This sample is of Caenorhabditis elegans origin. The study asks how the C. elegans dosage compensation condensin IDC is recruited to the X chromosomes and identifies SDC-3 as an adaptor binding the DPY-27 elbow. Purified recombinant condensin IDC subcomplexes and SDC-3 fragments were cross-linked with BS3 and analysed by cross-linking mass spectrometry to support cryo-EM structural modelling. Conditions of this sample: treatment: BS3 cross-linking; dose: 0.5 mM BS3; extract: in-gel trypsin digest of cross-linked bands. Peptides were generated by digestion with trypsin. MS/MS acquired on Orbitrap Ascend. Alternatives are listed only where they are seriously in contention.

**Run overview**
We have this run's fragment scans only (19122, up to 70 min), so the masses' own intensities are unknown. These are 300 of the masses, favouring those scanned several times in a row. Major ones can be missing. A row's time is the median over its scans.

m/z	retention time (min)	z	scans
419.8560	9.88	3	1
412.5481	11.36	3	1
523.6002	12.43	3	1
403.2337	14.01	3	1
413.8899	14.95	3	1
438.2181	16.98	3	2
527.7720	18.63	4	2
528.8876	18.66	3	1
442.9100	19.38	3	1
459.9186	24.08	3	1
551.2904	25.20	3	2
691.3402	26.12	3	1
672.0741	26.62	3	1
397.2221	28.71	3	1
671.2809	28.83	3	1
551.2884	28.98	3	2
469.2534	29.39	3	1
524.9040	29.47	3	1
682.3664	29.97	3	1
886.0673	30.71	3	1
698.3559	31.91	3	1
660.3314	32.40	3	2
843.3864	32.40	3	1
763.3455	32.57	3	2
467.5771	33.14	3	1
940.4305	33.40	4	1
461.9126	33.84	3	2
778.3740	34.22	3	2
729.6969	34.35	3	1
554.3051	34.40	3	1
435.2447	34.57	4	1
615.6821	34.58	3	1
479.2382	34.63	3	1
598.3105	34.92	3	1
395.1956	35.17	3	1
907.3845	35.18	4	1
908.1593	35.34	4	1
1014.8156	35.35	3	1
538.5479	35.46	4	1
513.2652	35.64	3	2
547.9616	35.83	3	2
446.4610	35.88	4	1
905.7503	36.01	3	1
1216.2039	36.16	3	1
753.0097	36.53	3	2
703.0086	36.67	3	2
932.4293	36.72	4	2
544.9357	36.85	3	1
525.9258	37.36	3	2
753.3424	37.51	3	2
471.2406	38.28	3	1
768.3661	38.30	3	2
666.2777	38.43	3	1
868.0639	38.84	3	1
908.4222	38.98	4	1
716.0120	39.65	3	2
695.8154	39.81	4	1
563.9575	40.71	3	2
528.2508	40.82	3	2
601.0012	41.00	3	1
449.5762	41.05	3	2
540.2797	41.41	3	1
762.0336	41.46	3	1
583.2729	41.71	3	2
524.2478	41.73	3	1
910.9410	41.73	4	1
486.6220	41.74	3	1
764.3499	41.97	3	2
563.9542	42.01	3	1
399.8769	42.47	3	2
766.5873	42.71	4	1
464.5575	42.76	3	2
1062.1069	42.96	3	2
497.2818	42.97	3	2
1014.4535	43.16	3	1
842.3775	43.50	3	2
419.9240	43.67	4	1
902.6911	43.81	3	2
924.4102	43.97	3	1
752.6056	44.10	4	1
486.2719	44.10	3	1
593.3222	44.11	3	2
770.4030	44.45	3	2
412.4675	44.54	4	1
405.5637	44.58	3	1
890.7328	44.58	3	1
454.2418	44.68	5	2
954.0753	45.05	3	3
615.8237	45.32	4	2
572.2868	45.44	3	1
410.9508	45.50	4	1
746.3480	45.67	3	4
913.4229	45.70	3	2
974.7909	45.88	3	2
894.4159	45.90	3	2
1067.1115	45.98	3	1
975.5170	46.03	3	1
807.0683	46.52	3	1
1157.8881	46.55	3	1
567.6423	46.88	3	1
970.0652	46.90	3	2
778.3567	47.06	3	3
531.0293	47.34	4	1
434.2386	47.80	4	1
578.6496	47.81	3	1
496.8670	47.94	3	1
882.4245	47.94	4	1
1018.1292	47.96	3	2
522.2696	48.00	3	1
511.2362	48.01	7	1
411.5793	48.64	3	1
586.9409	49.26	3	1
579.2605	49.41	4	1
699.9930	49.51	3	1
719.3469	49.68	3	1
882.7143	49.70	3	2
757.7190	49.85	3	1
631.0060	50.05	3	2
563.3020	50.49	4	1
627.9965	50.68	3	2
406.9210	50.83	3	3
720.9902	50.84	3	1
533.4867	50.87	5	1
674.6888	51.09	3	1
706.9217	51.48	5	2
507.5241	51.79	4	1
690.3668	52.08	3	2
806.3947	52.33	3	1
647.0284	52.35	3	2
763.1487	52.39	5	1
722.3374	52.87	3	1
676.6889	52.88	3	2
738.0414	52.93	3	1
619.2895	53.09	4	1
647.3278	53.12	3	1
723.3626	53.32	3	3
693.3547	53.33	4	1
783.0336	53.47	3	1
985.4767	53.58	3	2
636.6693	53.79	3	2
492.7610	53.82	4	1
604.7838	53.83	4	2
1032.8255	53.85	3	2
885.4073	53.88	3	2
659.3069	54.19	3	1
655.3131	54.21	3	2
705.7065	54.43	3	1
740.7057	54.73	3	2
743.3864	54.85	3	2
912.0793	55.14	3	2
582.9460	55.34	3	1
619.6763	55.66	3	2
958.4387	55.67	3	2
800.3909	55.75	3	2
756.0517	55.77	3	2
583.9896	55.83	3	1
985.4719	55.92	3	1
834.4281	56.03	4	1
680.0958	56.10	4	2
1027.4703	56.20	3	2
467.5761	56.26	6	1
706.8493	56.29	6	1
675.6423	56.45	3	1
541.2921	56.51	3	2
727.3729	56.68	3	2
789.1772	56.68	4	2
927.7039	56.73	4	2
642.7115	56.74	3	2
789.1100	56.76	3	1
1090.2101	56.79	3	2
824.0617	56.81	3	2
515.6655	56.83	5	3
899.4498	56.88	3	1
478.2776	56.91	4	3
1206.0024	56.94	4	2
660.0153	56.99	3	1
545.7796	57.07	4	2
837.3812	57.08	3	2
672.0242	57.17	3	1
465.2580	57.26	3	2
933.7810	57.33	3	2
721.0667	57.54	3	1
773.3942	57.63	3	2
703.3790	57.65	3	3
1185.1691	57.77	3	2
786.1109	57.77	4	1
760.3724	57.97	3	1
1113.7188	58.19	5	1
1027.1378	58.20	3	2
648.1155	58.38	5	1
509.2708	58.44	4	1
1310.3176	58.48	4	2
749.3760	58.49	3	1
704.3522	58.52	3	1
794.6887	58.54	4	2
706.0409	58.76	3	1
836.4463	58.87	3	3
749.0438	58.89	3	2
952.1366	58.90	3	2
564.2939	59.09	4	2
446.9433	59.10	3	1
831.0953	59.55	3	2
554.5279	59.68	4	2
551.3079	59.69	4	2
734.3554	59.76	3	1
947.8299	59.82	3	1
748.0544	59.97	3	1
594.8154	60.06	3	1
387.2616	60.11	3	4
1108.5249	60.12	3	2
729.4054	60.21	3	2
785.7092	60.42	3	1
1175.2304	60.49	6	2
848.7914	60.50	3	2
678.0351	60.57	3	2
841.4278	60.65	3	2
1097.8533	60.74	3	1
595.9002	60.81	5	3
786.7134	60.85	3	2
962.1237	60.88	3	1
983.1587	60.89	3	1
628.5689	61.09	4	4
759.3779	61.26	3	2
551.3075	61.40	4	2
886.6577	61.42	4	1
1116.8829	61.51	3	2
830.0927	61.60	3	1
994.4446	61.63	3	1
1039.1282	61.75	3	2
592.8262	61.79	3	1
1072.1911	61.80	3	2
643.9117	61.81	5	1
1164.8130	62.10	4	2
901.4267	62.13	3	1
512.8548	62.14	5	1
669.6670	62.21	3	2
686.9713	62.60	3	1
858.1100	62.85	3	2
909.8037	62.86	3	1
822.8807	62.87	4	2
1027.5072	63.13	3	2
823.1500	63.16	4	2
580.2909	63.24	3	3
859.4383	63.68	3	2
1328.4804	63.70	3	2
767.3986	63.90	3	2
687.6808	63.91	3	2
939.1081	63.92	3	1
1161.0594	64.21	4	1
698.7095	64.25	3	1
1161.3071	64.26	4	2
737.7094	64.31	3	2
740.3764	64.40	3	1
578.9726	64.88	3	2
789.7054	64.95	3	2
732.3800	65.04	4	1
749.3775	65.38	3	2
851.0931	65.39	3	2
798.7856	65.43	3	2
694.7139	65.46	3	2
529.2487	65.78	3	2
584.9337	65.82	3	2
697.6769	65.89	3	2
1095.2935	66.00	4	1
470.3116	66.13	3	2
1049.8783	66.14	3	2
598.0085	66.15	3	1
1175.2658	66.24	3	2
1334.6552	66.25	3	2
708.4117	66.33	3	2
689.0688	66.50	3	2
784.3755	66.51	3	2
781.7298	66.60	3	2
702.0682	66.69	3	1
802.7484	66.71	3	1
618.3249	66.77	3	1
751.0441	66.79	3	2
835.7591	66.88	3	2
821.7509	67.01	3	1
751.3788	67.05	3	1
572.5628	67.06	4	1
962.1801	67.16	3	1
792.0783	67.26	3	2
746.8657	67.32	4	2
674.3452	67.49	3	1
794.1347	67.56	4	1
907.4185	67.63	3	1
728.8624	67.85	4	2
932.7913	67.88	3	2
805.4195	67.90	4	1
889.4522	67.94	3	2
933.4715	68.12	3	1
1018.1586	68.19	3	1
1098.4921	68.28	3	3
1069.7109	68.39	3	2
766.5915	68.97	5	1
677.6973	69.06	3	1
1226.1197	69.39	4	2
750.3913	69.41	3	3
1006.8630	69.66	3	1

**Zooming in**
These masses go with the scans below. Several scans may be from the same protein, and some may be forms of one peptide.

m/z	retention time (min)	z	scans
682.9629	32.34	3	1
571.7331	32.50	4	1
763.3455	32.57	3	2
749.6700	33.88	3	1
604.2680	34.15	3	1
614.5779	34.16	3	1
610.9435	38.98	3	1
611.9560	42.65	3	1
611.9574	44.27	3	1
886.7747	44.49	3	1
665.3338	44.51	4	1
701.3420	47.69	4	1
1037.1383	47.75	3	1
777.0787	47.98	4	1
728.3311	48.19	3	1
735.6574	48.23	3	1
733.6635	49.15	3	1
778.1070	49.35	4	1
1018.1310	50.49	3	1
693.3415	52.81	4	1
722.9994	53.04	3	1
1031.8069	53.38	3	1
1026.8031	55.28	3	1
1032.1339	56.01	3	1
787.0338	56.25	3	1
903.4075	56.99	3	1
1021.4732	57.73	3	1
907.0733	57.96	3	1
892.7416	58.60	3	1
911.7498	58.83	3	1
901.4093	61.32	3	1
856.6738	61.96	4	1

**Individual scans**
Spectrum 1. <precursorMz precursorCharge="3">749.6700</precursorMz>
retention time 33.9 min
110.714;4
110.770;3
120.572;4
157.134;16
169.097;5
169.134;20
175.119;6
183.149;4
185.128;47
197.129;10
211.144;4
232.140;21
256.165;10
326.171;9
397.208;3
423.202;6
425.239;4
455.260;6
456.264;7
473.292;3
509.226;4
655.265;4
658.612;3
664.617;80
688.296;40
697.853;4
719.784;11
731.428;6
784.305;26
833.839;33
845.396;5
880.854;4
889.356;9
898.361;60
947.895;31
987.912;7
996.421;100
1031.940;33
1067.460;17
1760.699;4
Best candidate: LAAPVEVEEM(diox)EGDNNRNDGR
Conf.: 90%
Other candidates: nothing close
Source protein: Condensin complex subunit dpy-26 (dpy-26, G5EGE9)
Assigned peaks: 157.134 a2; 169.097 int(AP); 169.134 int(PV-CO); 175.119 y1; 185.128 b2; 197.129 int(PV); 232.140 y2; 256.165 b3; 326.171 int(PVE); 397.208 int(APVE); 423.202 y7++; 425.239 int(PVEV); 509.226 y9++; 655.265 y11++; 664.617 y17+++; 688.296 y18+++; 719.784 y12++; 784.305 y13++; 833.839 y14++; 845.396 y7; 889.356 y15-H2O++; 898.361 y15++; 947.895 y16++; 987.912 y17-NH3++; 996.421 y17++; 1031.940 y18++; 1067.460 y19++

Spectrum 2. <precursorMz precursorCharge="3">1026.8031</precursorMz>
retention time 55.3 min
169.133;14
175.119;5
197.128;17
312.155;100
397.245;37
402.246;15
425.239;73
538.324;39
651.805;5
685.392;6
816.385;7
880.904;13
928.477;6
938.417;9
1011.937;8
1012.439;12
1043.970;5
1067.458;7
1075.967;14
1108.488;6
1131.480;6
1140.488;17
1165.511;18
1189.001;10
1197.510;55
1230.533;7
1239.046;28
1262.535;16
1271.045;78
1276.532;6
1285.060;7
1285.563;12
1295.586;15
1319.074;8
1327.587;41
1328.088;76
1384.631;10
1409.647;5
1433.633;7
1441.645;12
Best candidate: (+26)-VADILFNEQM(ox)DETEVEERNEQDVQR
Conf.: 90%
Other candidates: nothing close
Source protein: Condensin complex subunit dpy-26 (dpy-26, G5EGE9)
Assigned peaks: 169.133 a2; 175.119 y1; 197.128 b2; 312.155 b3; 397.245 a4; 402.246 y3; 425.239 b4; 538.324 b5; 651.805 y10++; 685.392 b6; 816.385 y13++; 880.904 y14++; 928.477 b8; 938.417 y15++; 1011.937 y16++; 1012.439 y16++ isotope; 1043.970 y17-CH4SO++; 1067.458 y17-NH3++; 1075.967 y17++; 1108.488 y18-CH4SO++; 1131.480 y18-H2O++; 1140.488 y18++; 1165.511 y19-CH4SO++; 1189.001 y19-NH3++; 1197.510 y19++; 1239.046 y20-CH4SO++; 1262.535 y20-NH3++; 1271.045 y20++; 1295.586 y21-CH4SO++; 1319.074 y21-NH3++; 1327.587 y21++; 1328.088 y21++ isotope; 1409.647 y23-CH4SO++; 1441.645 y23++

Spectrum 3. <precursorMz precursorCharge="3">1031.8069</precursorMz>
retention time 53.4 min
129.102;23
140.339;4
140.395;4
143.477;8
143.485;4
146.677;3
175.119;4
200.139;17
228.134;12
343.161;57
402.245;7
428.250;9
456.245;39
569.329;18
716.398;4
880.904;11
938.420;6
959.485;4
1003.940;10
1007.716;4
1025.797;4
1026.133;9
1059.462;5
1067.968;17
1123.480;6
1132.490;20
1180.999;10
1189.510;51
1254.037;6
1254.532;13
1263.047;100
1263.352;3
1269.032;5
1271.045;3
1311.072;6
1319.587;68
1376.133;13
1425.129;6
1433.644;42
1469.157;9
Relative to scan 2, the neutral mass is about 15.01 Da heavier. Shared peaks include scan 2's y1, y3, y14++ and y15++.
Best candidate: (cam)-VADILFNEQMDETEVEERNEQDVQR
Conf.: 90%
Other candidates: nothing close
Source protein: Condensin complex subunit dpy-26 (dpy-26, G5EGE9)
Assigned peaks: 129.102 a1; 175.119 y1; 200.139 a2; 228.134 b2; 343.161 b3; 402.245 y3; 428.250 a4; 456.245 b4; 569.329 b5; 716.398 b6; 880.904 y14++; 938.420 y15++; 959.485 b8; 1003.940 y16++; 1025.797 precursor-H2O+++; 1026.133 precursor-NH3+++; 1059.462 y17-NH3++; 1067.968 y17++; 1123.480 y18-H2O++; 1132.490 y18++; 1180.999 y19-NH3++; 1189.510 y19++; 1254.037 y20-H2O++; 1254.532 y20-NH3++; 1263.047 y20++; 1311.072 y21-NH3++; 1319.587 y21++; 1376.133 y22++; 1425.129 y23-NH3++; 1433.644 y23++; 1469.157 y24++

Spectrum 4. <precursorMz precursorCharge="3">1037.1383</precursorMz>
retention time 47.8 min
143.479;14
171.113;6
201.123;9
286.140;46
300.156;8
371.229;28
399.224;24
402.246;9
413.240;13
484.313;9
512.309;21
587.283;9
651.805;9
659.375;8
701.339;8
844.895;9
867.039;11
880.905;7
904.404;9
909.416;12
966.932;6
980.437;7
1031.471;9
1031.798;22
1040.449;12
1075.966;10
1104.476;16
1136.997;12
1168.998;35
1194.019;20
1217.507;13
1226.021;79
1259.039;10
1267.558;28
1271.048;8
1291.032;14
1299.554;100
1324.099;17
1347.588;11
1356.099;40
Best candidate: VADILFNEQM(ox)DETE(cam)VEERNEQDVQR
Conf.: 60%
Other candidates: other, 40%
Source protein: Condensin complex subunit dpy-26 (dpy-26, G5EGE9), if the peptide is right
Assigned peaks: 171.113 b2; 286.140 b3; 300.156 int(ADI); 371.229 a4; 399.224 b4; 402.246 y3; 413.240 int(ADIL); 484.313 a5; 512.309 b5; 587.283 y9++; 651.805 y10++; 659.375 b6; 701.339 y11++; 844.895 y13++; 909.416 y14++; 966.932 y15++; 980.437 y23+++; 1031.471 precursor-NH3+++; 1031.798 precursor-NH3+++ isotope; 1040.449 y16++; 1104.476 y17++; 1136.997 y18-CH4SO++; 1168.998 y18++; 1194.019 y19-CH4SO++; 1217.507 y19-NH3++; 1226.021 y19++; 1267.558 y20-CH4SO++; 1291.032 y20-NH3++; 1299.554 y20++; 1324.099 y21-CH4SO++; 1347.588 y21-NH3++; 1356.099 y21++

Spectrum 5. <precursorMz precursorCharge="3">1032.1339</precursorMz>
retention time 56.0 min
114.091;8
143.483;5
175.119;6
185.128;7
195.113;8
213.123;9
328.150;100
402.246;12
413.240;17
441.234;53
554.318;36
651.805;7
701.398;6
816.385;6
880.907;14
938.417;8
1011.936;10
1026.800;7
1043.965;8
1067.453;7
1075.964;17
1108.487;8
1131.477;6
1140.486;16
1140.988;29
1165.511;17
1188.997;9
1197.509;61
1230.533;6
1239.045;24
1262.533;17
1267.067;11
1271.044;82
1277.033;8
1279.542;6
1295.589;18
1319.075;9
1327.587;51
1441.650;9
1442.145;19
Compared with scan 3, the neutral mass is about 0.98 Da heavier. Recurring here: that scan's y1, y3, y14++ and y15++.
Best candidate: (ac)-VADILFNEQM(ox)DETEVEERNEQDVQR
Conf.: 90%
Other candidates: nothing close
Source protein: Condensin complex subunit dpy-26 (dpy-26, G5EGE9)
Assigned peaks: 114.091 a1; 175.119 y1; 185.128 a2; 195.113 b2-H2O; 213.123 b2; 328.150 b3; 402.246 y3; 413.240 a4; 441.234 b4; 554.318 b5; 651.805 y10++; 816.385 y13++; 880.907 y14++; 938.417 y15++; 1011.936 y16++; 1043.965 y17-CH4SO++; 1067.453 y17-NH3++; 1075.964 y17++; 1108.487 y18-CH4SO++; 1131.477 y18-H2O++; 1140.486 y18++; 1140.988 y18++ isotope; 1165.511 y19-CH4SO++; 1188.997 y19-NH3++; 1197.509 y19++; 1239.045 y20-CH4SO++; 1262.533 y20-NH3++; 1271.044 y20++; 1295.589 y21-CH4SO++; 1319.075 y21-NH3++; 1327.587 y21++; 1441.650 y23++; 1442.145 y23++ isotope

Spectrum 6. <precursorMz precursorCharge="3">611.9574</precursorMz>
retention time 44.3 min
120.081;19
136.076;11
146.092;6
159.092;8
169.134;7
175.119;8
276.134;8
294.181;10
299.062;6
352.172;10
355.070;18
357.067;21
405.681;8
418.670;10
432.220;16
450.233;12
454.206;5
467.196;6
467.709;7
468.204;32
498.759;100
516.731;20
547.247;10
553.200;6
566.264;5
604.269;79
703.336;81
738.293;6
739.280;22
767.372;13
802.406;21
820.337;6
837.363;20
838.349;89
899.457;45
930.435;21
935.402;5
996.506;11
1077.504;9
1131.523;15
Best candidate: N(deam)DNAHWVPPVVGDQER
Conf.: 80%
Other candidates: NDN(deam)AHWVPPVVGDQER, 20%
Too few site-determining ions to place the modification firmly.
Source protein: Condensin complex subunit dpy-26 (dpy-26, G5EGE9)
Assigned peaks, assuming the first: 159.092 imm(W); 175.119 y1; 294.181 int(VPP); 352.172 y6++; 432.220 y3; 450.233 y8++; 468.204 b8++; 498.759 y9++; 516.731 b9++; 547.247 y4; 553.200 b5; 566.264 b10++; 604.269 y5; 703.336 y6; 739.280 b6; 802.406 y7; 820.337 b7-H2O; 838.349 b7; 899.457 y8; 935.402 b8; 996.506 y9; 1131.523 b10

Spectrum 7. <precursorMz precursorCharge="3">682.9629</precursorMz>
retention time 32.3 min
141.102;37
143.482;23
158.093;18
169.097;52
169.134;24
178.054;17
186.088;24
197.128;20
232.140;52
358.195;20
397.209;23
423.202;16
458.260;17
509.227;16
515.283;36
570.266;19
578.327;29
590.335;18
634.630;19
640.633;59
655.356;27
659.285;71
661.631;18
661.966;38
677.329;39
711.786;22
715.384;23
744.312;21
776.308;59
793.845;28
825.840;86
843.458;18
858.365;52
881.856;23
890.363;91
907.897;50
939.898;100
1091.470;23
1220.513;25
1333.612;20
Against scan 1, this peptide measures about 200.12 Da lighter. The peaks in common include that scan's y2, y7++ and y9++.
Best candidate: APVEVEEM(ox)EGDNNRNDGR
Conf.: 99%
Other candidates: nothing close
Source protein: Condensin complex subunit dpy-26 (dpy-26, G5EGE9)
Assigned peaks: 141.102 a2; 158.093 y1-NH3; 169.097 b2; 169.134 int(PV-CO); 197.128 int(PV); 232.140 y2; 397.209 b4; 423.202 y7++; 509.227 y9++; 659.285 y17+++; 661.631 precursor-CH4SO+++; 661.966 precursor-CH4SO+++ isotope; 711.786 y12++; 744.312 y13-CH4SO++; 776.308 y13++; 793.845 b14++; 825.840 y14++; 858.365 y15-CH4SO++; 881.856 y15-NH3++; 890.363 y15++; 907.897 y16-CH4SO++; 939.898 y16++

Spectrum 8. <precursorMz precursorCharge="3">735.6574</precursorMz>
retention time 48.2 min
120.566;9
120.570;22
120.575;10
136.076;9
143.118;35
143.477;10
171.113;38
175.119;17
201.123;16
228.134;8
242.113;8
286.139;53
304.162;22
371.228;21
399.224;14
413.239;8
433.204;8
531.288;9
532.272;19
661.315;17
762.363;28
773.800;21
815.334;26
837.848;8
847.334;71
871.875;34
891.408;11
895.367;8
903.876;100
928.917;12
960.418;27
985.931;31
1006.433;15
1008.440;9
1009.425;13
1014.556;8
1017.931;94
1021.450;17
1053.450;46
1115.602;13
Best candidate: VADILFNEQM(ox)DETEVEER plus a sodium ion in place of a proton (+21.982 Da), site not determined
Conf.: 90%
Other candidates: nothing close
Source protein: Condensin complex subunit dpy-26 (dpy-26, G5EGE9)
Assigned peaks: 143.118 a2; 171.113 b2; 175.119 y1; 286.139 b3; 304.162 y2; 371.228 a4; 399.224 b4; 413.239 int(ADIL); 433.204 y3; 532.272 y4; 661.315 y5; 762.363 y6; 773.800 y12++; 815.334 y13-CH4SO++; 847.334 y13++; 871.875 y14-CH4SO++; 891.408 y7; 895.367 y14-NH3++; 903.876 y14++; 960.418 y15++; 985.931 y16-CH4SO++; 1006.433 y8; 1009.425 y16-NH3++; 1017.931 y16++; 1021.450 y17-CH4SO++; 1053.450 y17++

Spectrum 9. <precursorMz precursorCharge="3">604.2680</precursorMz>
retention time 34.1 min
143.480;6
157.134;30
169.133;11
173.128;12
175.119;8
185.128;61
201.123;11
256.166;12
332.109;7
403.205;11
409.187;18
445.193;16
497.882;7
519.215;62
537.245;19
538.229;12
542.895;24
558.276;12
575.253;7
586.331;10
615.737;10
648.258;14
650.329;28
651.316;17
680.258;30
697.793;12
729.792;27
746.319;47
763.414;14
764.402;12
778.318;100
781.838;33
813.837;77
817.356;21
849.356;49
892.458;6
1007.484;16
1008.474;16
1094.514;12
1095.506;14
Relative to scan 1, this peptide measures about 436.21 Da lighter. Recurring here: that scan's b2, b3 and y1. Moved by the same mass, divided by the ion's charge: that scan's y14++ to 615.737 (y10++ here), y15++ to 680.258 (y11++ here), y16++ to 729.792 (y12++ here), y17++ to 778.318 (y13++ here), y17+++ to 519.215 (y13+++ here).
Best candidate: LAAPVEVEEM(ox)EGDNNR with a sodium ion in place of a proton (+21.982 Da); the site is not settled
Conf.: 90%
Other candidates: nothing close
Source protein: Condensin complex subunit dpy-26 (dpy-26, G5EGE9)
Assigned peaks: 157.134 a2; 175.119 y1; 185.128 b2; 256.166 b3; 403.205 y3; 519.215 y13+++; 542.895 y14+++; 575.253 y5; 615.737 y10++; 648.258 y11-CH4SO++; 680.258 y11++; 697.793 y12-CH4SO++; 729.792 y12++; 746.319 y13-CH4SO++; 778.318 y13++; 781.838 y14-CH4SO++; 813.837 y14++; 817.356 y15-CH4SO++; 849.356 y15++

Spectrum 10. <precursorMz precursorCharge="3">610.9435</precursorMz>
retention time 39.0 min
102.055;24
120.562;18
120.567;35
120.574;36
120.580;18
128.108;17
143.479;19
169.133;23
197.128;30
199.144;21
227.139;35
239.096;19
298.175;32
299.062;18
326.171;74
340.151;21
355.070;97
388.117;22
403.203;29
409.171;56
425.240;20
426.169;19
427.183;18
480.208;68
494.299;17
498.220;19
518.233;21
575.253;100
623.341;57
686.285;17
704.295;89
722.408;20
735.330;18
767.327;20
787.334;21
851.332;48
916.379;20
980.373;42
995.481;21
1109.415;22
Best candidate: (ac)-LAAPVEVEEM(ox)EGDNNR
Conf.: 85%
Other candidates: other, 15%
Source protein: Condensin complex subunit dpy-26 (dpy-26, G5EGE9)
Assigned peaks: 102.055 imm(E); 128.108 a1; 169.133 int(PV-CO); 197.128 int(PV); 199.144 a2; 227.139 b2; 298.175 b3; 326.171 int(PVE); 403.203 y3; 425.240 int(PVEV); 426.169 y7++; 494.299 b5; 518.233 y4; 575.253 y5; 623.341 b6; 686.285 y6-H2O; 704.295 y6; 722.408 b7; 735.330 y13-CH4SO++; 767.327 y13++; 787.334 y7-CH4SO; 851.332 y7; 916.379 y8-CH4SO; 980.373 y8; 1109.415 y9

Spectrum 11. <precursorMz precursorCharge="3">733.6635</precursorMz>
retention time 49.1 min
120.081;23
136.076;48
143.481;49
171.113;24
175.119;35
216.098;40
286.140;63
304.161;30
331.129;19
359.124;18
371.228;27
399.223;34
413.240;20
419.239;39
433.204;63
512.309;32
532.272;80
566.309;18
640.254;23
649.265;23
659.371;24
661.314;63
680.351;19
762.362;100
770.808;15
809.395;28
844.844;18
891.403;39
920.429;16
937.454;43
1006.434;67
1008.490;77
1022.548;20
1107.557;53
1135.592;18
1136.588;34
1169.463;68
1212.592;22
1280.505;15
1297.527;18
Against scan 8, this peptide measures about 5.98 Da lighter. Shared peaks include scan 8's y1, y2, y3, y4, y5, y6, y7 and y8. Shifted by that mass, divided by the ion's charge: scan 8's y12++ to 770.808.
Best candidate: VADILFNEQM(diox)DETEVEER
Conf.: 90%
Other candidates: nothing close
Source protein: Condensin complex subunit dpy-26 (dpy-26, G5EGE9)
Assigned peaks: 120.081 imm(F); 171.113 b2; 175.119 y1; 286.140 b3; 304.161 y2; 371.228 a4; 399.223 b4; 413.240 int(ADIL); 433.204 y3; 512.309 b5; 532.272 y4; 640.254 y10-H2O++; 649.265 y10++; 659.371 b6; 661.314 y5; 762.362 y6; 770.808 y12++; 891.403 y7; 1006.434 y8; 1169.463 y9; 1280.505 y10-NH3; 1297.527 y10

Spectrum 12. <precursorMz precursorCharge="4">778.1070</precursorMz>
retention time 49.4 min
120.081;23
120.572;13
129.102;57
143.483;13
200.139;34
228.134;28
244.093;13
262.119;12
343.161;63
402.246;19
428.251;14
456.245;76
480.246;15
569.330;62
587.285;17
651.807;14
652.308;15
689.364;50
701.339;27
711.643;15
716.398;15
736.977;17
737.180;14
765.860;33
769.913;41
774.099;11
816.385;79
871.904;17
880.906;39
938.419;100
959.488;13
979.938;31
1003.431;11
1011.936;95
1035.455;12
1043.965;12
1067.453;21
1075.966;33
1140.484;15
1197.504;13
Compared with scan 5, this peptide measures about 15.02 Da heavier. Recurring here: scan 5's y10++, y13++, y14++, y15++, y16++, y17++, y18++ and y19++. Shifted by that mass: that scan's b3 to 343.161, b4 to 456.245, b5 to 569.330.
Best candidate: (cam)-VADILFNEQM(ox)DETEVEERNEQDVQR
Conf.: 75%
Other candidates: other, 25%
Source protein: Condensin complex subunit dpy-26 (dpy-26, G5EGE9), if the peptide is right
Assigned peaks: 120.081 imm(F); 129.102 a1; 200.139 a2; 228.134 b2; 244.093 int(NE); 262.119 int(FN); 343.161 b3; 402.246 y3; 428.251 a4; 456.245 b4; 569.330 b5; 587.285 y9++; 651.807 y10++; 652.308 y10++ isotope; 701.339 y11++; 716.398 b6; 765.860 y12++; 816.385 y13++; 871.904 y14-H2O++; 880.906 y14++; 938.419 y15++; 959.488 b8; 979.938 y16-CH4SO++; 1003.431 y16-NH3++; 1011.936 y16++; 1043.965 y17-CH4SO++; 1067.453 y17-NH3++; 1075.966 y17++; 1140.484 y18++; 1197.504 y19++

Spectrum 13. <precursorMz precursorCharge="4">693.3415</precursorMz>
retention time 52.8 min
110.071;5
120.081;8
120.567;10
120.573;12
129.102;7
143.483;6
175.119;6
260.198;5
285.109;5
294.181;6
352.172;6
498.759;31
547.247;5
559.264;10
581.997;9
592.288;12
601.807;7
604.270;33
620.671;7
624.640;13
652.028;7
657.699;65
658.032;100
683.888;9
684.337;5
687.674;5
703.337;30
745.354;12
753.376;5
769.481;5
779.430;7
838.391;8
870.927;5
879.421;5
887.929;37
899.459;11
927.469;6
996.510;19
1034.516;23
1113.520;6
Best candidate: (+26)-EEIQNIGKNDNAHWVPPVVGDQER
Conf.: 35%
Other candidates: other, 65%
Source protein: Condensin complex subunit dpy-26 (dpy-26, G5EGE9), if the peptide is right
Assigned peaks: 110.071 imm(H); 175.119 y1; 285.109 b2; 294.181 int(VPP); 352.172 y6++; 498.759 y9++; 547.247 y4; 559.264 b14+++; 592.288 b15+++; 604.270 y5; 624.640 b16+++; 703.337 y6; 745.354 b13++; 753.376 b6; 838.391 b14++; 879.421 b15-NH3++; 887.929 b15++; 899.459 y8; 996.510 y9; 1034.516 b18++

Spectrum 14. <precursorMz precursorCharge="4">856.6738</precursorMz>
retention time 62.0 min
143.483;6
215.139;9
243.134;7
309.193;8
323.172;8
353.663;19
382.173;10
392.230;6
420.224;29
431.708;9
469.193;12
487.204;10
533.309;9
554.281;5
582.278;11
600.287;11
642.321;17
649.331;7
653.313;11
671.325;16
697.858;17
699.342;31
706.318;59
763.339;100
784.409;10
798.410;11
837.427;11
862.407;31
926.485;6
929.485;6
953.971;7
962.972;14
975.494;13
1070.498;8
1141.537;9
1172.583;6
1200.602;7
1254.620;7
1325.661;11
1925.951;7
Best candidate: unidentified

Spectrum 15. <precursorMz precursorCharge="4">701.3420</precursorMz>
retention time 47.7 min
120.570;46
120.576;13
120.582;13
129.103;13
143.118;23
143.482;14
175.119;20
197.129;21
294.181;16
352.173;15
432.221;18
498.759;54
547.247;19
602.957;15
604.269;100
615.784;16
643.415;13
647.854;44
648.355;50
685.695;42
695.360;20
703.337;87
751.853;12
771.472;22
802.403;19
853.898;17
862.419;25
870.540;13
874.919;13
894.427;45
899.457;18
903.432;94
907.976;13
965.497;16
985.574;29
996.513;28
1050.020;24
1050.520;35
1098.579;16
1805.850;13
Best candidate: EEIQNIGK(cm)NDNAHWVPPVVGDQER
Conf.: 30%
Other candidates: other, 70%
Source protein: Condensin complex subunit dpy-26 (dpy-26, G5EGE9), if the peptide is right
Assigned peaks: 175.119 y1; 294.181 int(VPP); 352.173 y6++; 432.221 y3; 498.759 y9++; 547.247 y4; 602.957 b15+++; 604.269 y5; 703.337 y6; 802.403 y7; 899.457 y8; 996.513 y9; 1050.520 b18++

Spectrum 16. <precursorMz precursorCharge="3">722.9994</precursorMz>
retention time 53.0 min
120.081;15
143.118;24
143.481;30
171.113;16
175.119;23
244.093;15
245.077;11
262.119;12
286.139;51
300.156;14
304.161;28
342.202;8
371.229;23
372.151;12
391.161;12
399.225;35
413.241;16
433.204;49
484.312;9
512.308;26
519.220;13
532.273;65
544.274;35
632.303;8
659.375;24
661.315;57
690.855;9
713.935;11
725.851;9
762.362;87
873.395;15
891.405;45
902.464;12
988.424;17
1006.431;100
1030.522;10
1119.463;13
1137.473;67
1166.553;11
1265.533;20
Relative to scan 11, the neutral mass is about 31.99 Da lighter. The peaks in common include that scan's y1, y2, y3, y4, y5, y6, y7 and y8. Shifted by that mass: scan 11's y9 to 1137.473, y10 to 1265.533.
Best candidate: VADILFNEQMDETEVEER
Conf.: 99%
Other candidates: nothing close
Source protein: Condensin complex subunit dpy-26 (dpy-26, G5EGE9)
Assigned peaks: 120.081 imm(F); 143.118 a2; 171.113 b2; 175.119 y1; 244.093 int(NE); 245.077 int(DE); 262.119 int(FN); 286.139 b3; 300.156 int(ADI); 304.161 y2; 342.202 int(DIL); 371.229 a4; 372.151 int(NEQ); 391.161 int(FNE); 399.225 b4; 413.241 int(ADIL); 433.204 y3; 484.312 a5; 512.308 b5; 519.220 int(FNEQ); 532.273 y4; 659.375 b6; 661.315 y5; 762.362 y6; 873.395 y7-H2O; 891.405 y7; 902.464 b8; 988.424 y8-H2O; 1006.431 y8; 1030.522 b9; 1119.463 y9-H2O; 1137.473 y9; 1265.533 y10

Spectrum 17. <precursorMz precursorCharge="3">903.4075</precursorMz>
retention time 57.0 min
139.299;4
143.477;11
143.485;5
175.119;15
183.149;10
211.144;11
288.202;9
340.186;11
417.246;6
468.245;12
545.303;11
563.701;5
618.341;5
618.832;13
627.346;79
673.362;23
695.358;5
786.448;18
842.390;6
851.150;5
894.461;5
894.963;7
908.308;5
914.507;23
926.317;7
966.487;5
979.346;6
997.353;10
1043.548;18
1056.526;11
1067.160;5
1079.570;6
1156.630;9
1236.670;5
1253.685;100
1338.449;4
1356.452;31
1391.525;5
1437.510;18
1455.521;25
Best candidate: M(ox)W(ox)SGEDSTAEDDVPLEQIQQEIR
Conf.: 65%
Other candidates: other, 35%
Source protein: Condensin complex subunit dpy-26 (dpy-26, G5EGE9), if the peptide is right
Assigned peaks: 175.119 y1; 183.149 int(PL-CO); 211.144 int(PL); 288.202 y2; 340.186 int(PLE); 417.246 y3; 468.245 int(PLEQ); 545.303 y4; 618.341 y10-H2O++; 618.832 y10-NH3++; 627.346 y10++; 673.362 y5; 786.448 y6; 908.308 b8-H2O; 914.507 y7; 926.317 b8; 979.346 b9-H2O; 997.353 b9; 1043.548 y8; 1156.630 y9; 1253.685 y10; 1338.449 b12-H2O; 1356.452 b12; 1391.525 b13-CH4SO; 1437.510 b13-H2O; 1455.521 b13

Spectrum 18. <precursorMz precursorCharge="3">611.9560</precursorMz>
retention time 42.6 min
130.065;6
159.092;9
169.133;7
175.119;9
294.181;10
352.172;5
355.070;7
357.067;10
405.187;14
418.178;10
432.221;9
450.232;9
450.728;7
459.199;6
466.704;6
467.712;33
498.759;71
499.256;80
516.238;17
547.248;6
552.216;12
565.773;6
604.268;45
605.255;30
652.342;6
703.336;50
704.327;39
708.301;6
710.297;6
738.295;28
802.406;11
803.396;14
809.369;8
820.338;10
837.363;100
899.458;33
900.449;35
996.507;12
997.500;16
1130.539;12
Best candidate: NDNAHWVPPVVGDQER isolated at M+1
Conf.: 85%
Other candidates: other, 15%
Source protein: Condensin complex subunit dpy-26 (dpy-26, G5EGE9)
Assigned peaks: 159.092 imm(W); 175.119 y1; 294.181 int(VPP); 352.172 y6++; 432.221 y3; 450.232 y8++; 459.199 b8-NH3++; 467.712 b8++; 498.759 y9++; 516.238 b9++; 547.248 y4; 552.216 b5; 565.773 b10++; 604.268 y5; 703.336 y6; 710.297 a6; 738.295 b6; 802.406 y7; 809.369 a7; 820.338 b7-NH3; 837.363 b7; 899.458 y8; 996.507 y9; 1130.539 b10

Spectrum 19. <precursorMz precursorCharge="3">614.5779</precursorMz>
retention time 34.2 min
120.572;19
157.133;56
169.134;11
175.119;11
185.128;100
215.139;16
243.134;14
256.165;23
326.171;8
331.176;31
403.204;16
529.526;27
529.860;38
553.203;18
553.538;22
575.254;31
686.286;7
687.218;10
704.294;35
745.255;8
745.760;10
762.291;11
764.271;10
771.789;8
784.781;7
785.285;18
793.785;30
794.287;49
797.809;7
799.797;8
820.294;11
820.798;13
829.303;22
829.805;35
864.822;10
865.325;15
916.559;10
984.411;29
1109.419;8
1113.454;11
Against scan 10, the neutral mass is about 10.90 Da heavier. The peaks in common include that scan's y3, y5 and y6.
Best candidate: LAAPVEVEEM(ox)EGDNNR + an iron(III) ion in place of three protons (+52.911 Da) (site open)
Conf.: 90%
Other candidates: nothing close
Source protein: Condensin complex subunit dpy-26 (dpy-26, G5EGE9)
Assigned peaks: 157.133 a2; 175.119 y1; 185.128 b2; 256.165 b3; 326.171 int(PVE); 403.204 y3; 529.526 y13+++; 529.860 y13+++ isotope; 553.203 y14+++; 553.538 y14+++ isotope; 575.254 y5; 686.286 y6-H2O; 704.294 y6; 745.255 y12++; 745.760 y12++ isotope; 784.781 y13-H2O++; 793.785 y13++; 794.287 y13++ isotope; 820.294 y14-H2O++; 820.798 y14-H2O++ isotope; 829.303 y14++; 829.805 y14++ isotope; 864.822 y15++; 865.325 y15++ isotope

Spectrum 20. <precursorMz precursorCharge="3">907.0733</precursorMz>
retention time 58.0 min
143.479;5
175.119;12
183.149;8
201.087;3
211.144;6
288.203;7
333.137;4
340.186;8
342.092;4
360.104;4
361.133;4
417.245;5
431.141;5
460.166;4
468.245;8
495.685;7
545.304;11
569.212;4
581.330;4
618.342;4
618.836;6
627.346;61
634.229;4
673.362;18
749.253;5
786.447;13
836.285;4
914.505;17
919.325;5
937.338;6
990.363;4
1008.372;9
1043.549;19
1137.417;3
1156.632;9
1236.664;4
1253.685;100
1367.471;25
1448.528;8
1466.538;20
Best candidate: (carb)-MWSGEDSTAEDDVPLEQIQQEIR
Conf.: 70%
Other candidates: other, 30%
Source protein: Condensin complex subunit dpy-26 (dpy-26, G5EGE9), if the peptide is right
Assigned peaks: 175.119 y1; 183.149 int(PL-CO); 201.087 int(AE); 211.144 int(PL); 288.203 y2; 333.137 a2; 340.186 int(PLE); 342.092 int(EDD-H2O); 360.104 int(EDD); 361.133 b2; 417.245 y3; 431.141 int(AEDD); 468.245 int(PLEQ); 545.304 y4; 581.330 int(PLEQI); 618.342 y10-H2O++; 618.836 y10-NH3++; 627.346 y10++; 634.229 b5; 673.362 y5; 749.253 b6; 786.447 y6; 836.285 b7; 914.505 y7; 919.325 b8-H2O; 937.338 b8; 990.363 b9-H2O; 1008.372 b9; 1043.549 y8; 1137.417 b10; 1156.632 y9; 1236.664 y10-NH3; 1253.685 y10; 1367.471 b12; 1448.528 b13-H2O; 1466.538 b13

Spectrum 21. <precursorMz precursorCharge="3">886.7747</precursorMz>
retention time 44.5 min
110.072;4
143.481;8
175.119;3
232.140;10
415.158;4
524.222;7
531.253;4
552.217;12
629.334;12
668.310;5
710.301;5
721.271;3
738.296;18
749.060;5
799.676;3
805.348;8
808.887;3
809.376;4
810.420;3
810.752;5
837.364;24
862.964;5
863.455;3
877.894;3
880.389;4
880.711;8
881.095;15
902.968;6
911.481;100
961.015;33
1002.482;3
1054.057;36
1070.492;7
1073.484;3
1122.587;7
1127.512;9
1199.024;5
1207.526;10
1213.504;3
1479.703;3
Best candidate: NDNAHWVPPVVGDQERQAAVTAQR
Conf.: 90%
Other candidates: nothing close
Source protein: Condensin complex subunit dpy-26 (dpy-26, G5EGE9)
Assigned peaks: 110.072 imm(H); 175.119 y1; 415.158 b4; 524.222 a5; 552.217 b5; 629.334 y11++; 710.301 a6; 721.271 b6-NH3; 738.296 b6; 810.420 y22+++; 810.752 y22+++ isotope; 837.364 b7; 862.964 y16++; 881.095 precursor-NH3+++; 902.968 y17-NH3++; 911.481 y17++; 961.015 y18++; 1054.057 y19++; 1122.587 y20++

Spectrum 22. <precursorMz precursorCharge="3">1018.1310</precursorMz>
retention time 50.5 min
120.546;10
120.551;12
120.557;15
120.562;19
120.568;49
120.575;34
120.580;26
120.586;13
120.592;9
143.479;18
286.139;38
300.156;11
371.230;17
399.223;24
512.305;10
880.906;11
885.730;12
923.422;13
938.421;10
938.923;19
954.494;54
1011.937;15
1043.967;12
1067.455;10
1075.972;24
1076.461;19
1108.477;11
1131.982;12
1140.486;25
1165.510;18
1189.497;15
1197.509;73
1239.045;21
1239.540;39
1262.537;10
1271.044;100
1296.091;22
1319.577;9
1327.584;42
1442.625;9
Relative to scan 2, this peptide measures about 26.02 Da lighter. The peaks in common include that scan's y14++, y15++, y16++, y17++, y18++, y19++, y20++ and y21++. Shifted by that mass: that scan's b3 to 286.139, b4 to 399.223, b5 to 512.305.
Best candidate: VADILFNEQM(ox)DETEVEERNEQDVQR
Conf.: 90%
Other candidates: nothing close
Source protein: Condensin complex subunit dpy-26 (dpy-26, G5EGE9)
Assigned peaks: 286.139 b3; 300.156 int(ADI); 371.230 a4; 399.223 b4; 512.305 b5; 880.906 y14++; 938.421 y15++; 938.923 y15++ isotope; 1011.937 y16++; 1043.967 y17-CH4SO++; 1067.455 y17-NH3++; 1075.972 y17++; 1131.982 y18-NH3++; 1140.486 y18++; 1165.510 y19-CH4SO++; 1197.509 y19++; 1239.045 y20-CH4SO++; 1239.540 y20-CH4SO++ isotope; 1262.537 y20-NH3++; 1271.044 y20++; 1327.584 y21++

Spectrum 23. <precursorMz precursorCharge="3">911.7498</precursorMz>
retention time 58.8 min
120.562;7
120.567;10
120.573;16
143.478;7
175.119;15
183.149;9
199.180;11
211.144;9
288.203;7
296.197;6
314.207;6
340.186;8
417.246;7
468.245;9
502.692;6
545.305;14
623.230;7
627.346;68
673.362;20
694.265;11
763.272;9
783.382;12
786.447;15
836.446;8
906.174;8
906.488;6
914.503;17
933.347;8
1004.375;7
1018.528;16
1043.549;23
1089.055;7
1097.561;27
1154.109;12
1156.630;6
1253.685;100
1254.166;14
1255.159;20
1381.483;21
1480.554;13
Best candidate: (cam)-MWSGEDSTAEDDVPLEQIQQEIR
Conf.: 30%
Other candidates: MWSGED(cam)STAEDDVPLEQIQQEIR, 15%; MWSGE(cam)DSTAEDDVPLEQIQQEIR, 15%; M(cam)WSGEDSTAEDDVPLEQIQQEIR, 5%; other, 35%
Too few site-determining ions to place the modification firmly.
Source protein: Condensin complex subunit dpy-26 (dpy-26, G5EGE9), if the peptide is right
Assigned peaks, assuming the first: 175.119 y1; 183.149 int(PL-CO); 211.144 int(PL); 288.203 y2; 340.186 int(PLE); 417.246 y3; 468.245 int(PLEQ); 545.305 y4; 627.346 y10++; 673.362 y5; 763.272 b6; 786.447 y6; 914.503 y7; 933.347 b8-H2O; 1004.375 b9-H2O; 1043.549 y8; 1156.630 y9; 1253.685 y10; 1381.483 b12; 1480.554 b13

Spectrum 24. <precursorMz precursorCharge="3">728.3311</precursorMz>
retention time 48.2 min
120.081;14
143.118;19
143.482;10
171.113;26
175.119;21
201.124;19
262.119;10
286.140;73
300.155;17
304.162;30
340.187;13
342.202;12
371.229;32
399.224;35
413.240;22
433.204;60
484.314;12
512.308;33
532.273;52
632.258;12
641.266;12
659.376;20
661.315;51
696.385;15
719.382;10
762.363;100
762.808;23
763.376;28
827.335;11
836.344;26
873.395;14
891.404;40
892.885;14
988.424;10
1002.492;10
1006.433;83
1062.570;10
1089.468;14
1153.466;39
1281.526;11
Against scan 16, the neutral mass is about 16.00 Da heavier. Shared peaks include scan 16's y1, y2, y3, y4, y5, y6, y7 and y8. Moved by the same mass: that scan's y9 to 1153.466, y10 to 1281.526.
Best candidate: VADILFNEQM(ox)DETEVEER
Conf.: 99%
Other candidates: nothing close
Source protein: Condensin complex subunit dpy-26 (dpy-26, G5EGE9)
Assigned peaks: 120.081 imm(F); 143.118 a2; 171.113 b2; 175.119 y1; 262.119 int(FN); 286.140 b3; 300.155 int(ADI); 304.162 y2; 342.202 int(DIL); 371.229 a4; 399.224 b4; 413.240 int(ADIL); 433.204 y3; 484.314 a5; 512.308 b5; 532.273 y4; 632.258 y10-H2O++; 641.266 y10++; 659.376 b6; 661.315 y5; 762.363 y6; 762.808 y12++; 827.335 y13-H2O++; 836.344 y13++; 873.395 y7-H2O; 891.404 y7; 892.885 y14++; 988.424 y8-H2O; 1006.433 y8; 1089.468 y9-CH4SO; 1153.466 y9; 1281.526 y10

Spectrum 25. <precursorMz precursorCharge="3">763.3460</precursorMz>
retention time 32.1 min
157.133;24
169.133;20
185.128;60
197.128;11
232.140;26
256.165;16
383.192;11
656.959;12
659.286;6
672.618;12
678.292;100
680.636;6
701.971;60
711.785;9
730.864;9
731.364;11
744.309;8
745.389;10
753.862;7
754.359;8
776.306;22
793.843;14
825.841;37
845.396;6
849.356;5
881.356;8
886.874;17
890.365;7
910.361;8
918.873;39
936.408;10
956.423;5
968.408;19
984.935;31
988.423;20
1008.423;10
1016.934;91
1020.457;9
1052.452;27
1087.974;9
Compared with scan 7, the neutral mass is about 241.15 Da heavier. Recurring here: scan 7's y2, y12++, y13++ and y14++.
Best candidate: LAAPVE(cam)VEEM(ox)EGDNNRNDGR
Conf.: 75%
Other candidates: other, 25%
Source protein: Condensin complex subunit dpy-26 (dpy-26, G5EGE9), if the peptide is right
Assigned peaks: 157.133 a2; 169.133 int(PV-CO); 185.128 b2; 197.128 int(PV); 232.140 y2; 256.165 b3; 383.192 int(PVE(cam)); 678.292 y17+++; 701.971 y18+++; 711.785 y12++; 744.309 y13-CH4SO++; 776.306 y13++; 793.843 y14-CH4SO++; 825.841 y14++; 845.396 y7; 886.874 y15-CH4SO++; 910.361 y15-NH3++; 918.873 y15++; 936.408 y16-CH4SO++; 968.408 y16++; 984.935 y17-CH4SO++; 1008.423 y17-NH3++; 1016.934 y17++; 1020.457 y18-CH4SO++; 1052.452 y18++; 1087.974 y19++

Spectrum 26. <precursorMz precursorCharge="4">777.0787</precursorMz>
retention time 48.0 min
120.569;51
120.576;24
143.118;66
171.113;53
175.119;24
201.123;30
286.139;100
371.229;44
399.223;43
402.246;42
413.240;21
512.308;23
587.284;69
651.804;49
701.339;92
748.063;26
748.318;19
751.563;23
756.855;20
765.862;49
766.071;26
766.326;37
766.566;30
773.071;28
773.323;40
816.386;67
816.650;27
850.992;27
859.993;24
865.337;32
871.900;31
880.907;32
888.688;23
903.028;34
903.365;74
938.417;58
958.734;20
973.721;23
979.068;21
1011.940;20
Relative to scan 22, this peptide measures about 52.91 Da heavier. Recurring here: scan 22's b3, b4, b5, y14++, y15++ and y16++.
Best candidate: VADILFNEQM(ox)DETEVEERNEQDVQR, carrying an iron(III) ion in place of three protons (+52.911 Da) at an undetermined site
Conf.: 90%
Other candidates: nothing close
Source protein: Condensin complex subunit dpy-26 (dpy-26, G5EGE9)
Assigned peaks: 143.118 a2; 171.113 b2; 175.119 y1; 286.139 b3; 371.229 a4; 399.223 b4; 402.246 y3; 413.240 int(ADIL); 512.308 b5; 587.284 y9++; 651.804 y10++; 701.339 y11++; 756.855 y12-H2O++; 765.862 y12++; 816.386 y13++; 865.337 y20+++; 871.900 y14-H2O++; 880.907 y14++; 903.028 y21+++; 903.365 y21+++ isotope; 938.417 y15++; 979.068 y23+++; 1011.940 y16++

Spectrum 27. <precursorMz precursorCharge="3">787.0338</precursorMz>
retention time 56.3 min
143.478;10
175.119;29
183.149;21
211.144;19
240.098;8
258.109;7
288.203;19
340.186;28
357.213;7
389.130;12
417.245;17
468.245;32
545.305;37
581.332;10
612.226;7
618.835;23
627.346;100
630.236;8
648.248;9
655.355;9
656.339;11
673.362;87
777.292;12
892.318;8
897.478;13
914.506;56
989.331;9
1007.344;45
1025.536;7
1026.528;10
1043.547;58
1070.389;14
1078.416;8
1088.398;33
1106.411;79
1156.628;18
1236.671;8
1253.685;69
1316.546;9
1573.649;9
Best candidate: SGEDSTAEDDVPLEQIQQEIR
Conf.: 99%
Other candidates: nothing close
Source protein: Condensin complex subunit dpy-26 (dpy-26, G5EGE9)
Assigned peaks: 175.119 y1; 183.149 int(PL-CO); 211.144 int(PL); 240.098 int(EQ-H2O); 258.109 int(EQ); 288.203 y2; 340.186 int(PLE); 389.130 b4; 417.245 y3; 468.245 int(PLEQ); 545.305 y4; 581.332 int(PLEQI); 618.835 y10-NH3++; 627.346 y10++; 630.236 b7-H2O; 648.248 b7; 655.355 y5-H2O; 656.339 y5-NH3; 673.362 y5; 777.292 b8; 892.318 b9; 897.478 y7-NH3; 914.506 y7; 989.331 b10-H2O; 1007.344 b10; 1025.536 y8-H2O; 1026.528 y8-NH3; 1043.547 y8; 1078.416 a11; 1088.398 b11-H2O; 1106.411 b11; 1156.628 y9; 1253.685 y10; 1316.546 b13; 1573.649 b15

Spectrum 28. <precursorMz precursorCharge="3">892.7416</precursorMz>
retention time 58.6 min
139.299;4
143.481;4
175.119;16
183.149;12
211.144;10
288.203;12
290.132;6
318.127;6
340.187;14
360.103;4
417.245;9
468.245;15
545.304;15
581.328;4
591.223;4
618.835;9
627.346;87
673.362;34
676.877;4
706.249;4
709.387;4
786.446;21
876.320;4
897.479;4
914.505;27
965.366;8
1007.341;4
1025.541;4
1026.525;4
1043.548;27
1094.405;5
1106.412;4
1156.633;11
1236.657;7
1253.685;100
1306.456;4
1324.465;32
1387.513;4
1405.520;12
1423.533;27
Against scan 27, the neutral mass is about 317.12 Da heavier. Recurring here: scan 27's y3, y4, y5, y7, y8, y9, y10 and y10++. Shifted by that mass: scan 27's b4 to 706.249 (b6 here), b7 to 965.366 (b9 here), b8 to 1094.405 (b10 here), b10 to 1324.465 (b12 here), b11 to 1423.533 (b13 here).
Best candidate: MWSGEDSTAEDDVPLEQIQQEIR
Conf.: 99%
Other candidates: nothing close
Source protein: Condensin complex subunit dpy-26 (dpy-26, G5EGE9)
Assigned peaks: 175.119 y1; 183.149 int(PL-CO); 211.144 int(PL); 288.203 y2; 290.132 a2; 318.127 b2; 340.187 int(PLE); 360.103 int(EDD); 417.245 y3; 468.245 int(PLEQ); 545.304 y4; 581.328 int(PLEQI); 591.223 b5; 618.835 y10-NH3++; 627.346 y10++; 673.362 y5; 676.877 y11++; 706.249 b6; 709.387 int(PLEQIQ); 786.446 y6; 876.320 b8-H2O; 897.479 y7-NH3; 914.505 y7; 965.366 b9; 1025.541 y8-H2O; 1026.525 y8-NH3; 1043.548 y8; 1094.405 b10; 1156.633 y9; 1236.657 y10-NH3; 1253.685 y10; 1306.456 b12-H2O; 1324.465 b12; 1405.520 b13-H2O; 1423.533 b13

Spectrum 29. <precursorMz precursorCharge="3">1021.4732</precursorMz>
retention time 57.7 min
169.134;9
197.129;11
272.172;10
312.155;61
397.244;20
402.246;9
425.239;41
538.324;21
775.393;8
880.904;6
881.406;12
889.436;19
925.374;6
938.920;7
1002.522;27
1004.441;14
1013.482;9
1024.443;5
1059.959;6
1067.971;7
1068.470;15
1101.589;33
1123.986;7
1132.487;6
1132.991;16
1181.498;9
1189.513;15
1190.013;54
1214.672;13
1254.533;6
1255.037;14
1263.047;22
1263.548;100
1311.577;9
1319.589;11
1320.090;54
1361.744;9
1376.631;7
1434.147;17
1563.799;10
Best candidate: (+26)-VADILFNEQMDETEVEERNEQDVQR
Conf.: 40%
Other candidates: other, 60%
Source protein: Condensin complex subunit dpy-26 (dpy-26, G5EGE9), if the peptide is right
Assigned peaks: 169.134 a2; 197.129 b2; 312.155 b3; 397.244 a4; 402.246 y3; 425.239 b4; 538.324 b5; 880.904 y14++; 881.406 y14++ isotope; 1067.971 y17++; 1068.470 y17++ isotope; 1123.986 y18-NH3++; 1132.487 y18++; 1189.513 y19++; 1254.533 y20-NH3++; 1255.037 y20-NH3++ isotope; 1263.047 y20++; 1319.589 y21++

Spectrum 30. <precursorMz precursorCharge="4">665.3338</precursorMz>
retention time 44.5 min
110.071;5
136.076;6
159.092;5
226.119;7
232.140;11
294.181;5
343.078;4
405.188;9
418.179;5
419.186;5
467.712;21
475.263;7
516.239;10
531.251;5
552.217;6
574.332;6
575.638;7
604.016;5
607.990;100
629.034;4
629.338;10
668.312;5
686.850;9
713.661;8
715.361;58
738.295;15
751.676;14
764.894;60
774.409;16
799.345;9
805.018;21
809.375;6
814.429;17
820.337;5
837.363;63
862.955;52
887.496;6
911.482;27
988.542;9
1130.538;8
The same neutral mass as scan 21, at another charge and at about the same time. The peaks in common include scan 21's b5, b6, b7, y11++, y16++ and y17++.
Best candidate: NDNAHWVPPVVGDQERQAAVTAQR
Conf.: 90%
Other candidates: nothing close
Source protein: Condensin complex subunit dpy-26 (dpy-26, G5EGE9)
Assigned peaks: 110.071 imm(H); 159.092 imm(W); 294.181 int(VPP); 419.186 b7++; 467.712 b8++; 475.263 y4; 516.239 b9++; 552.217 b5; 574.332 y5; 575.638 y16+++; 607.990 y17+++; 629.338 y11++; 686.850 y12++; 715.361 y13++; 738.295 b6; 764.894 y14++; 814.429 y15++; 820.337 b7-NH3; 837.363 b7; 862.955 y16++; 911.482 y17++; 1130.538 b10

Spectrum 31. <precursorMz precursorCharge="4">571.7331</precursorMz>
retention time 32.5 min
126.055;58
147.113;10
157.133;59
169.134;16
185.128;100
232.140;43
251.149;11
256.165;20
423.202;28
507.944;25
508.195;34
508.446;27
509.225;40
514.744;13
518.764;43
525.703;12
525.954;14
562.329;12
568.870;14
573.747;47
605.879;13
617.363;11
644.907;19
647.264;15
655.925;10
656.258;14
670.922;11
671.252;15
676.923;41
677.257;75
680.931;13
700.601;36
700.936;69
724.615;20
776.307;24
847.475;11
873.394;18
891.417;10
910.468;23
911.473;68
Best candidate: LAAPVEVEEM(ox)EGDNNRNDGR plus an iron(III) ion in place of three protons (+52.911 Da), site not determined
Conf.: 40%
Other candidates: other, 60%
Source protein: Condensin complex subunit dpy-26 (dpy-26, G5EGE9), if the peptide is right
Assigned peaks: 157.133 a2; 185.128 b2; 232.140 y2; 256.165 b3; 423.202 y7++; 507.944 y17++++; 508.195 y17++++ isotope; 508.446 y17++++ 2nd isotope; 509.225 y9++; 525.703 y18++++; 525.954 y18++++ isotope; 573.747 y10++; 647.264 y11++; 676.923 y17+++; 677.257 y17+++ isotope; 700.601 y18+++; 700.936 y18+++ isotope; 776.307 y13++

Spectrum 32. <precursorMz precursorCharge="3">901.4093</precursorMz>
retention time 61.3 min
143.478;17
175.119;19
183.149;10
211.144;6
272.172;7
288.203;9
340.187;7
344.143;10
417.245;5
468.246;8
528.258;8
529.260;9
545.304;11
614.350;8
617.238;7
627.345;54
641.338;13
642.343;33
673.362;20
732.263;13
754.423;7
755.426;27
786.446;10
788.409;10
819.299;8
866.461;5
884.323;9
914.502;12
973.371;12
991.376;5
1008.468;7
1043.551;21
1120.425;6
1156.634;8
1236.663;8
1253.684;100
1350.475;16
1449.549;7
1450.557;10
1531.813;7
Relative to scan 28, the neutral mass is about 26.00 Da heavier. Recurring here: scan 28's y4, y5, y6, y7, y8, y9, y10 and y10++. Moved by the same mass: that scan's b5 to 617.238, b6 to 732.263, b9 to 991.376, b10 to 1120.425, b12 to 1350.475.
Best candidate: (+26)-MWSGEDSTAEDDVPLEQIQQEIR
Conf.: 80%
Other candidates: other, 20%
Source protein: Condensin complex subunit dpy-26 (dpy-26, G5EGE9), if the peptide is right
Assigned peaks: 175.119 y1; 183.149 int(PL-CO); 211.144 int(PL); 288.203 y2; 340.187 int(PLE); 344.143 b2; 417.245 y3; 468.246 int(PLEQ); 545.304 y4; 617.238 b5; 627.345 y10++; 673.362 y5; 732.263 b6; 786.446 y6; 819.299 b7; 914.502 y7; 973.371 b9-H2O; 991.376 b9; 1043.551 y8; 1120.425 b10; 1156.634 y9; 1236.663 y10-NH3; 1253.684 y10; 1350.475 b12; 1449.549 b13; 1450.557 b13 isotope

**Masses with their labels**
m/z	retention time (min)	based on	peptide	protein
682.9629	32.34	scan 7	APVEVEEM(ox)EGDNNRNDGR	dpy-26
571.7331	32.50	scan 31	LAAPVEVEEM(ox)EGDNNRNDGR and an iron(III) ion in place of three protons (+52.911 Da), position not fixed by the fragments (only a guess)	dpy-26, if the peptide is right
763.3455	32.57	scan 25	LAAPVE(cam)VEEM(ox)EGDNNRNDGR (uncertain)	dpy-26, if the peptide is right
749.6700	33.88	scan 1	LAAPVEVEEM(diox)EGDNNRNDGR	dpy-26
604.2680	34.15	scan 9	LAAPVEVEEM(ox)EGDNNR plus a sodium ion in place of a proton (+21.982 Da), site not determined	dpy-26
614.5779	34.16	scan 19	LAAPVEVEEM(ox)EGDNNR with an iron(III) ion in place of three protons (+52.911 Da) (unlocalised)	dpy-26
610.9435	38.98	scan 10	(ac)-LAAPVEVEEM(ox)EGDNNR	dpy-26
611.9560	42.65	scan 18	NDNAHWVPPVVGDQER isolated at M+1	dpy-26
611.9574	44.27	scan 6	N(deam)DNAHWVPPVVGDQER (site uncertain)	dpy-26
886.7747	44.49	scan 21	NDNAHWVPPVVGDQERQAAVTAQR	dpy-26
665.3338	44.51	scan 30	NDNAHWVPPVVGDQERQAAVTAQR	dpy-26
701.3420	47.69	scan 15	EEIQNIGK(cm)NDNAHWVPPVVGDQER (only a guess)	dpy-26, if the peptide is right
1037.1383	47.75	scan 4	VADILFNEQM(ox)DETE(cam)VEERNEQDVQR (uncertain)	dpy-26, if the peptide is right
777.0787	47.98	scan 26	VADILFNEQM(ox)DETEVEERNEQDVQR with an iron(III) ion in place of three protons (+52.911 Da) (unlocalised)	dpy-26
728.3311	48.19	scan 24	VADILFNEQM(ox)DETEVEER	dpy-26
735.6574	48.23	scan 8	VADILFNEQM(ox)DETEVEER and a sodium ion in place of a proton (+21.982 Da), position not fixed by the fragments	dpy-26
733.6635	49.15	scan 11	VADILFNEQM(diox)DETEVEER	dpy-26
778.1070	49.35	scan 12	(cam)-VADILFNEQM(ox)DETEVEERNEQDVQR (uncertain)	dpy-26, if the peptide is right
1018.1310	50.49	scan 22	VADILFNEQM(ox)DETEVEERNEQDVQR	dpy-26
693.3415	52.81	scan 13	(+26)-EEIQNIGKNDNAHWVPPVVGDQER (only a guess)	dpy-26, if the peptide is right
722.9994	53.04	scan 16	VADILFNEQMDETEVEER	dpy-26
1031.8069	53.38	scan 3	(cam)-VADILFNEQMDETEVEERNEQDVQR	dpy-26
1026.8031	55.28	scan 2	(+26)-VADILFNEQM(ox)DETEVEERNEQDVQR	dpy-26
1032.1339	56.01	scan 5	(ac)-VADILFNEQM(ox)DETEVEERNEQDVQR	dpy-26
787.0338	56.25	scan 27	SGEDSTAEDDVPLEQIQQEIR	dpy-26
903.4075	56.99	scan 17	M(ox)W(ox)SGEDSTAEDDVPLEQIQQEIR (uncertain)	dpy-26, if the peptide is right
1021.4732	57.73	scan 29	(+26)-VADILFNEQMDETEVEERNEQDVQR (only a guess)	dpy-26, if the peptide is right
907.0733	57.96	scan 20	(carb)-MWSGEDSTAEDDVPLEQIQQEIR (uncertain)	dpy-26, if the peptide is right
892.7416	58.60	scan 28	MWSGEDSTAEDDVPLEQIQQEIR	dpy-26
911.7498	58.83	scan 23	(cam)-MWSGEDSTAEDDVPLEQIQQEIR (only a guess)	dpy-26, if the peptide is right
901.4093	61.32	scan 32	(+26)-MWSGEDSTAEDDVPLEQIQQEIR (uncertain)	dpy-26, if the peptide is right
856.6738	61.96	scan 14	unlabelled	-

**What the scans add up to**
- Scans 1, 2, 3, 5, 6, 7, 8, 9, 10, 11, 16, 18, 19, 21, 22, 24, 26, 27, 28 and 30: 9 peptides of Condensin complex subunit dpy-26 (dpy-26, G5EGE9). These scans cover residues 610-632, 665-709 and 750-773 of its 1263 residues. Scans 4, 12, 13, 15, 17, 20, 23, 25, 29, 31 and 32 may belong here too.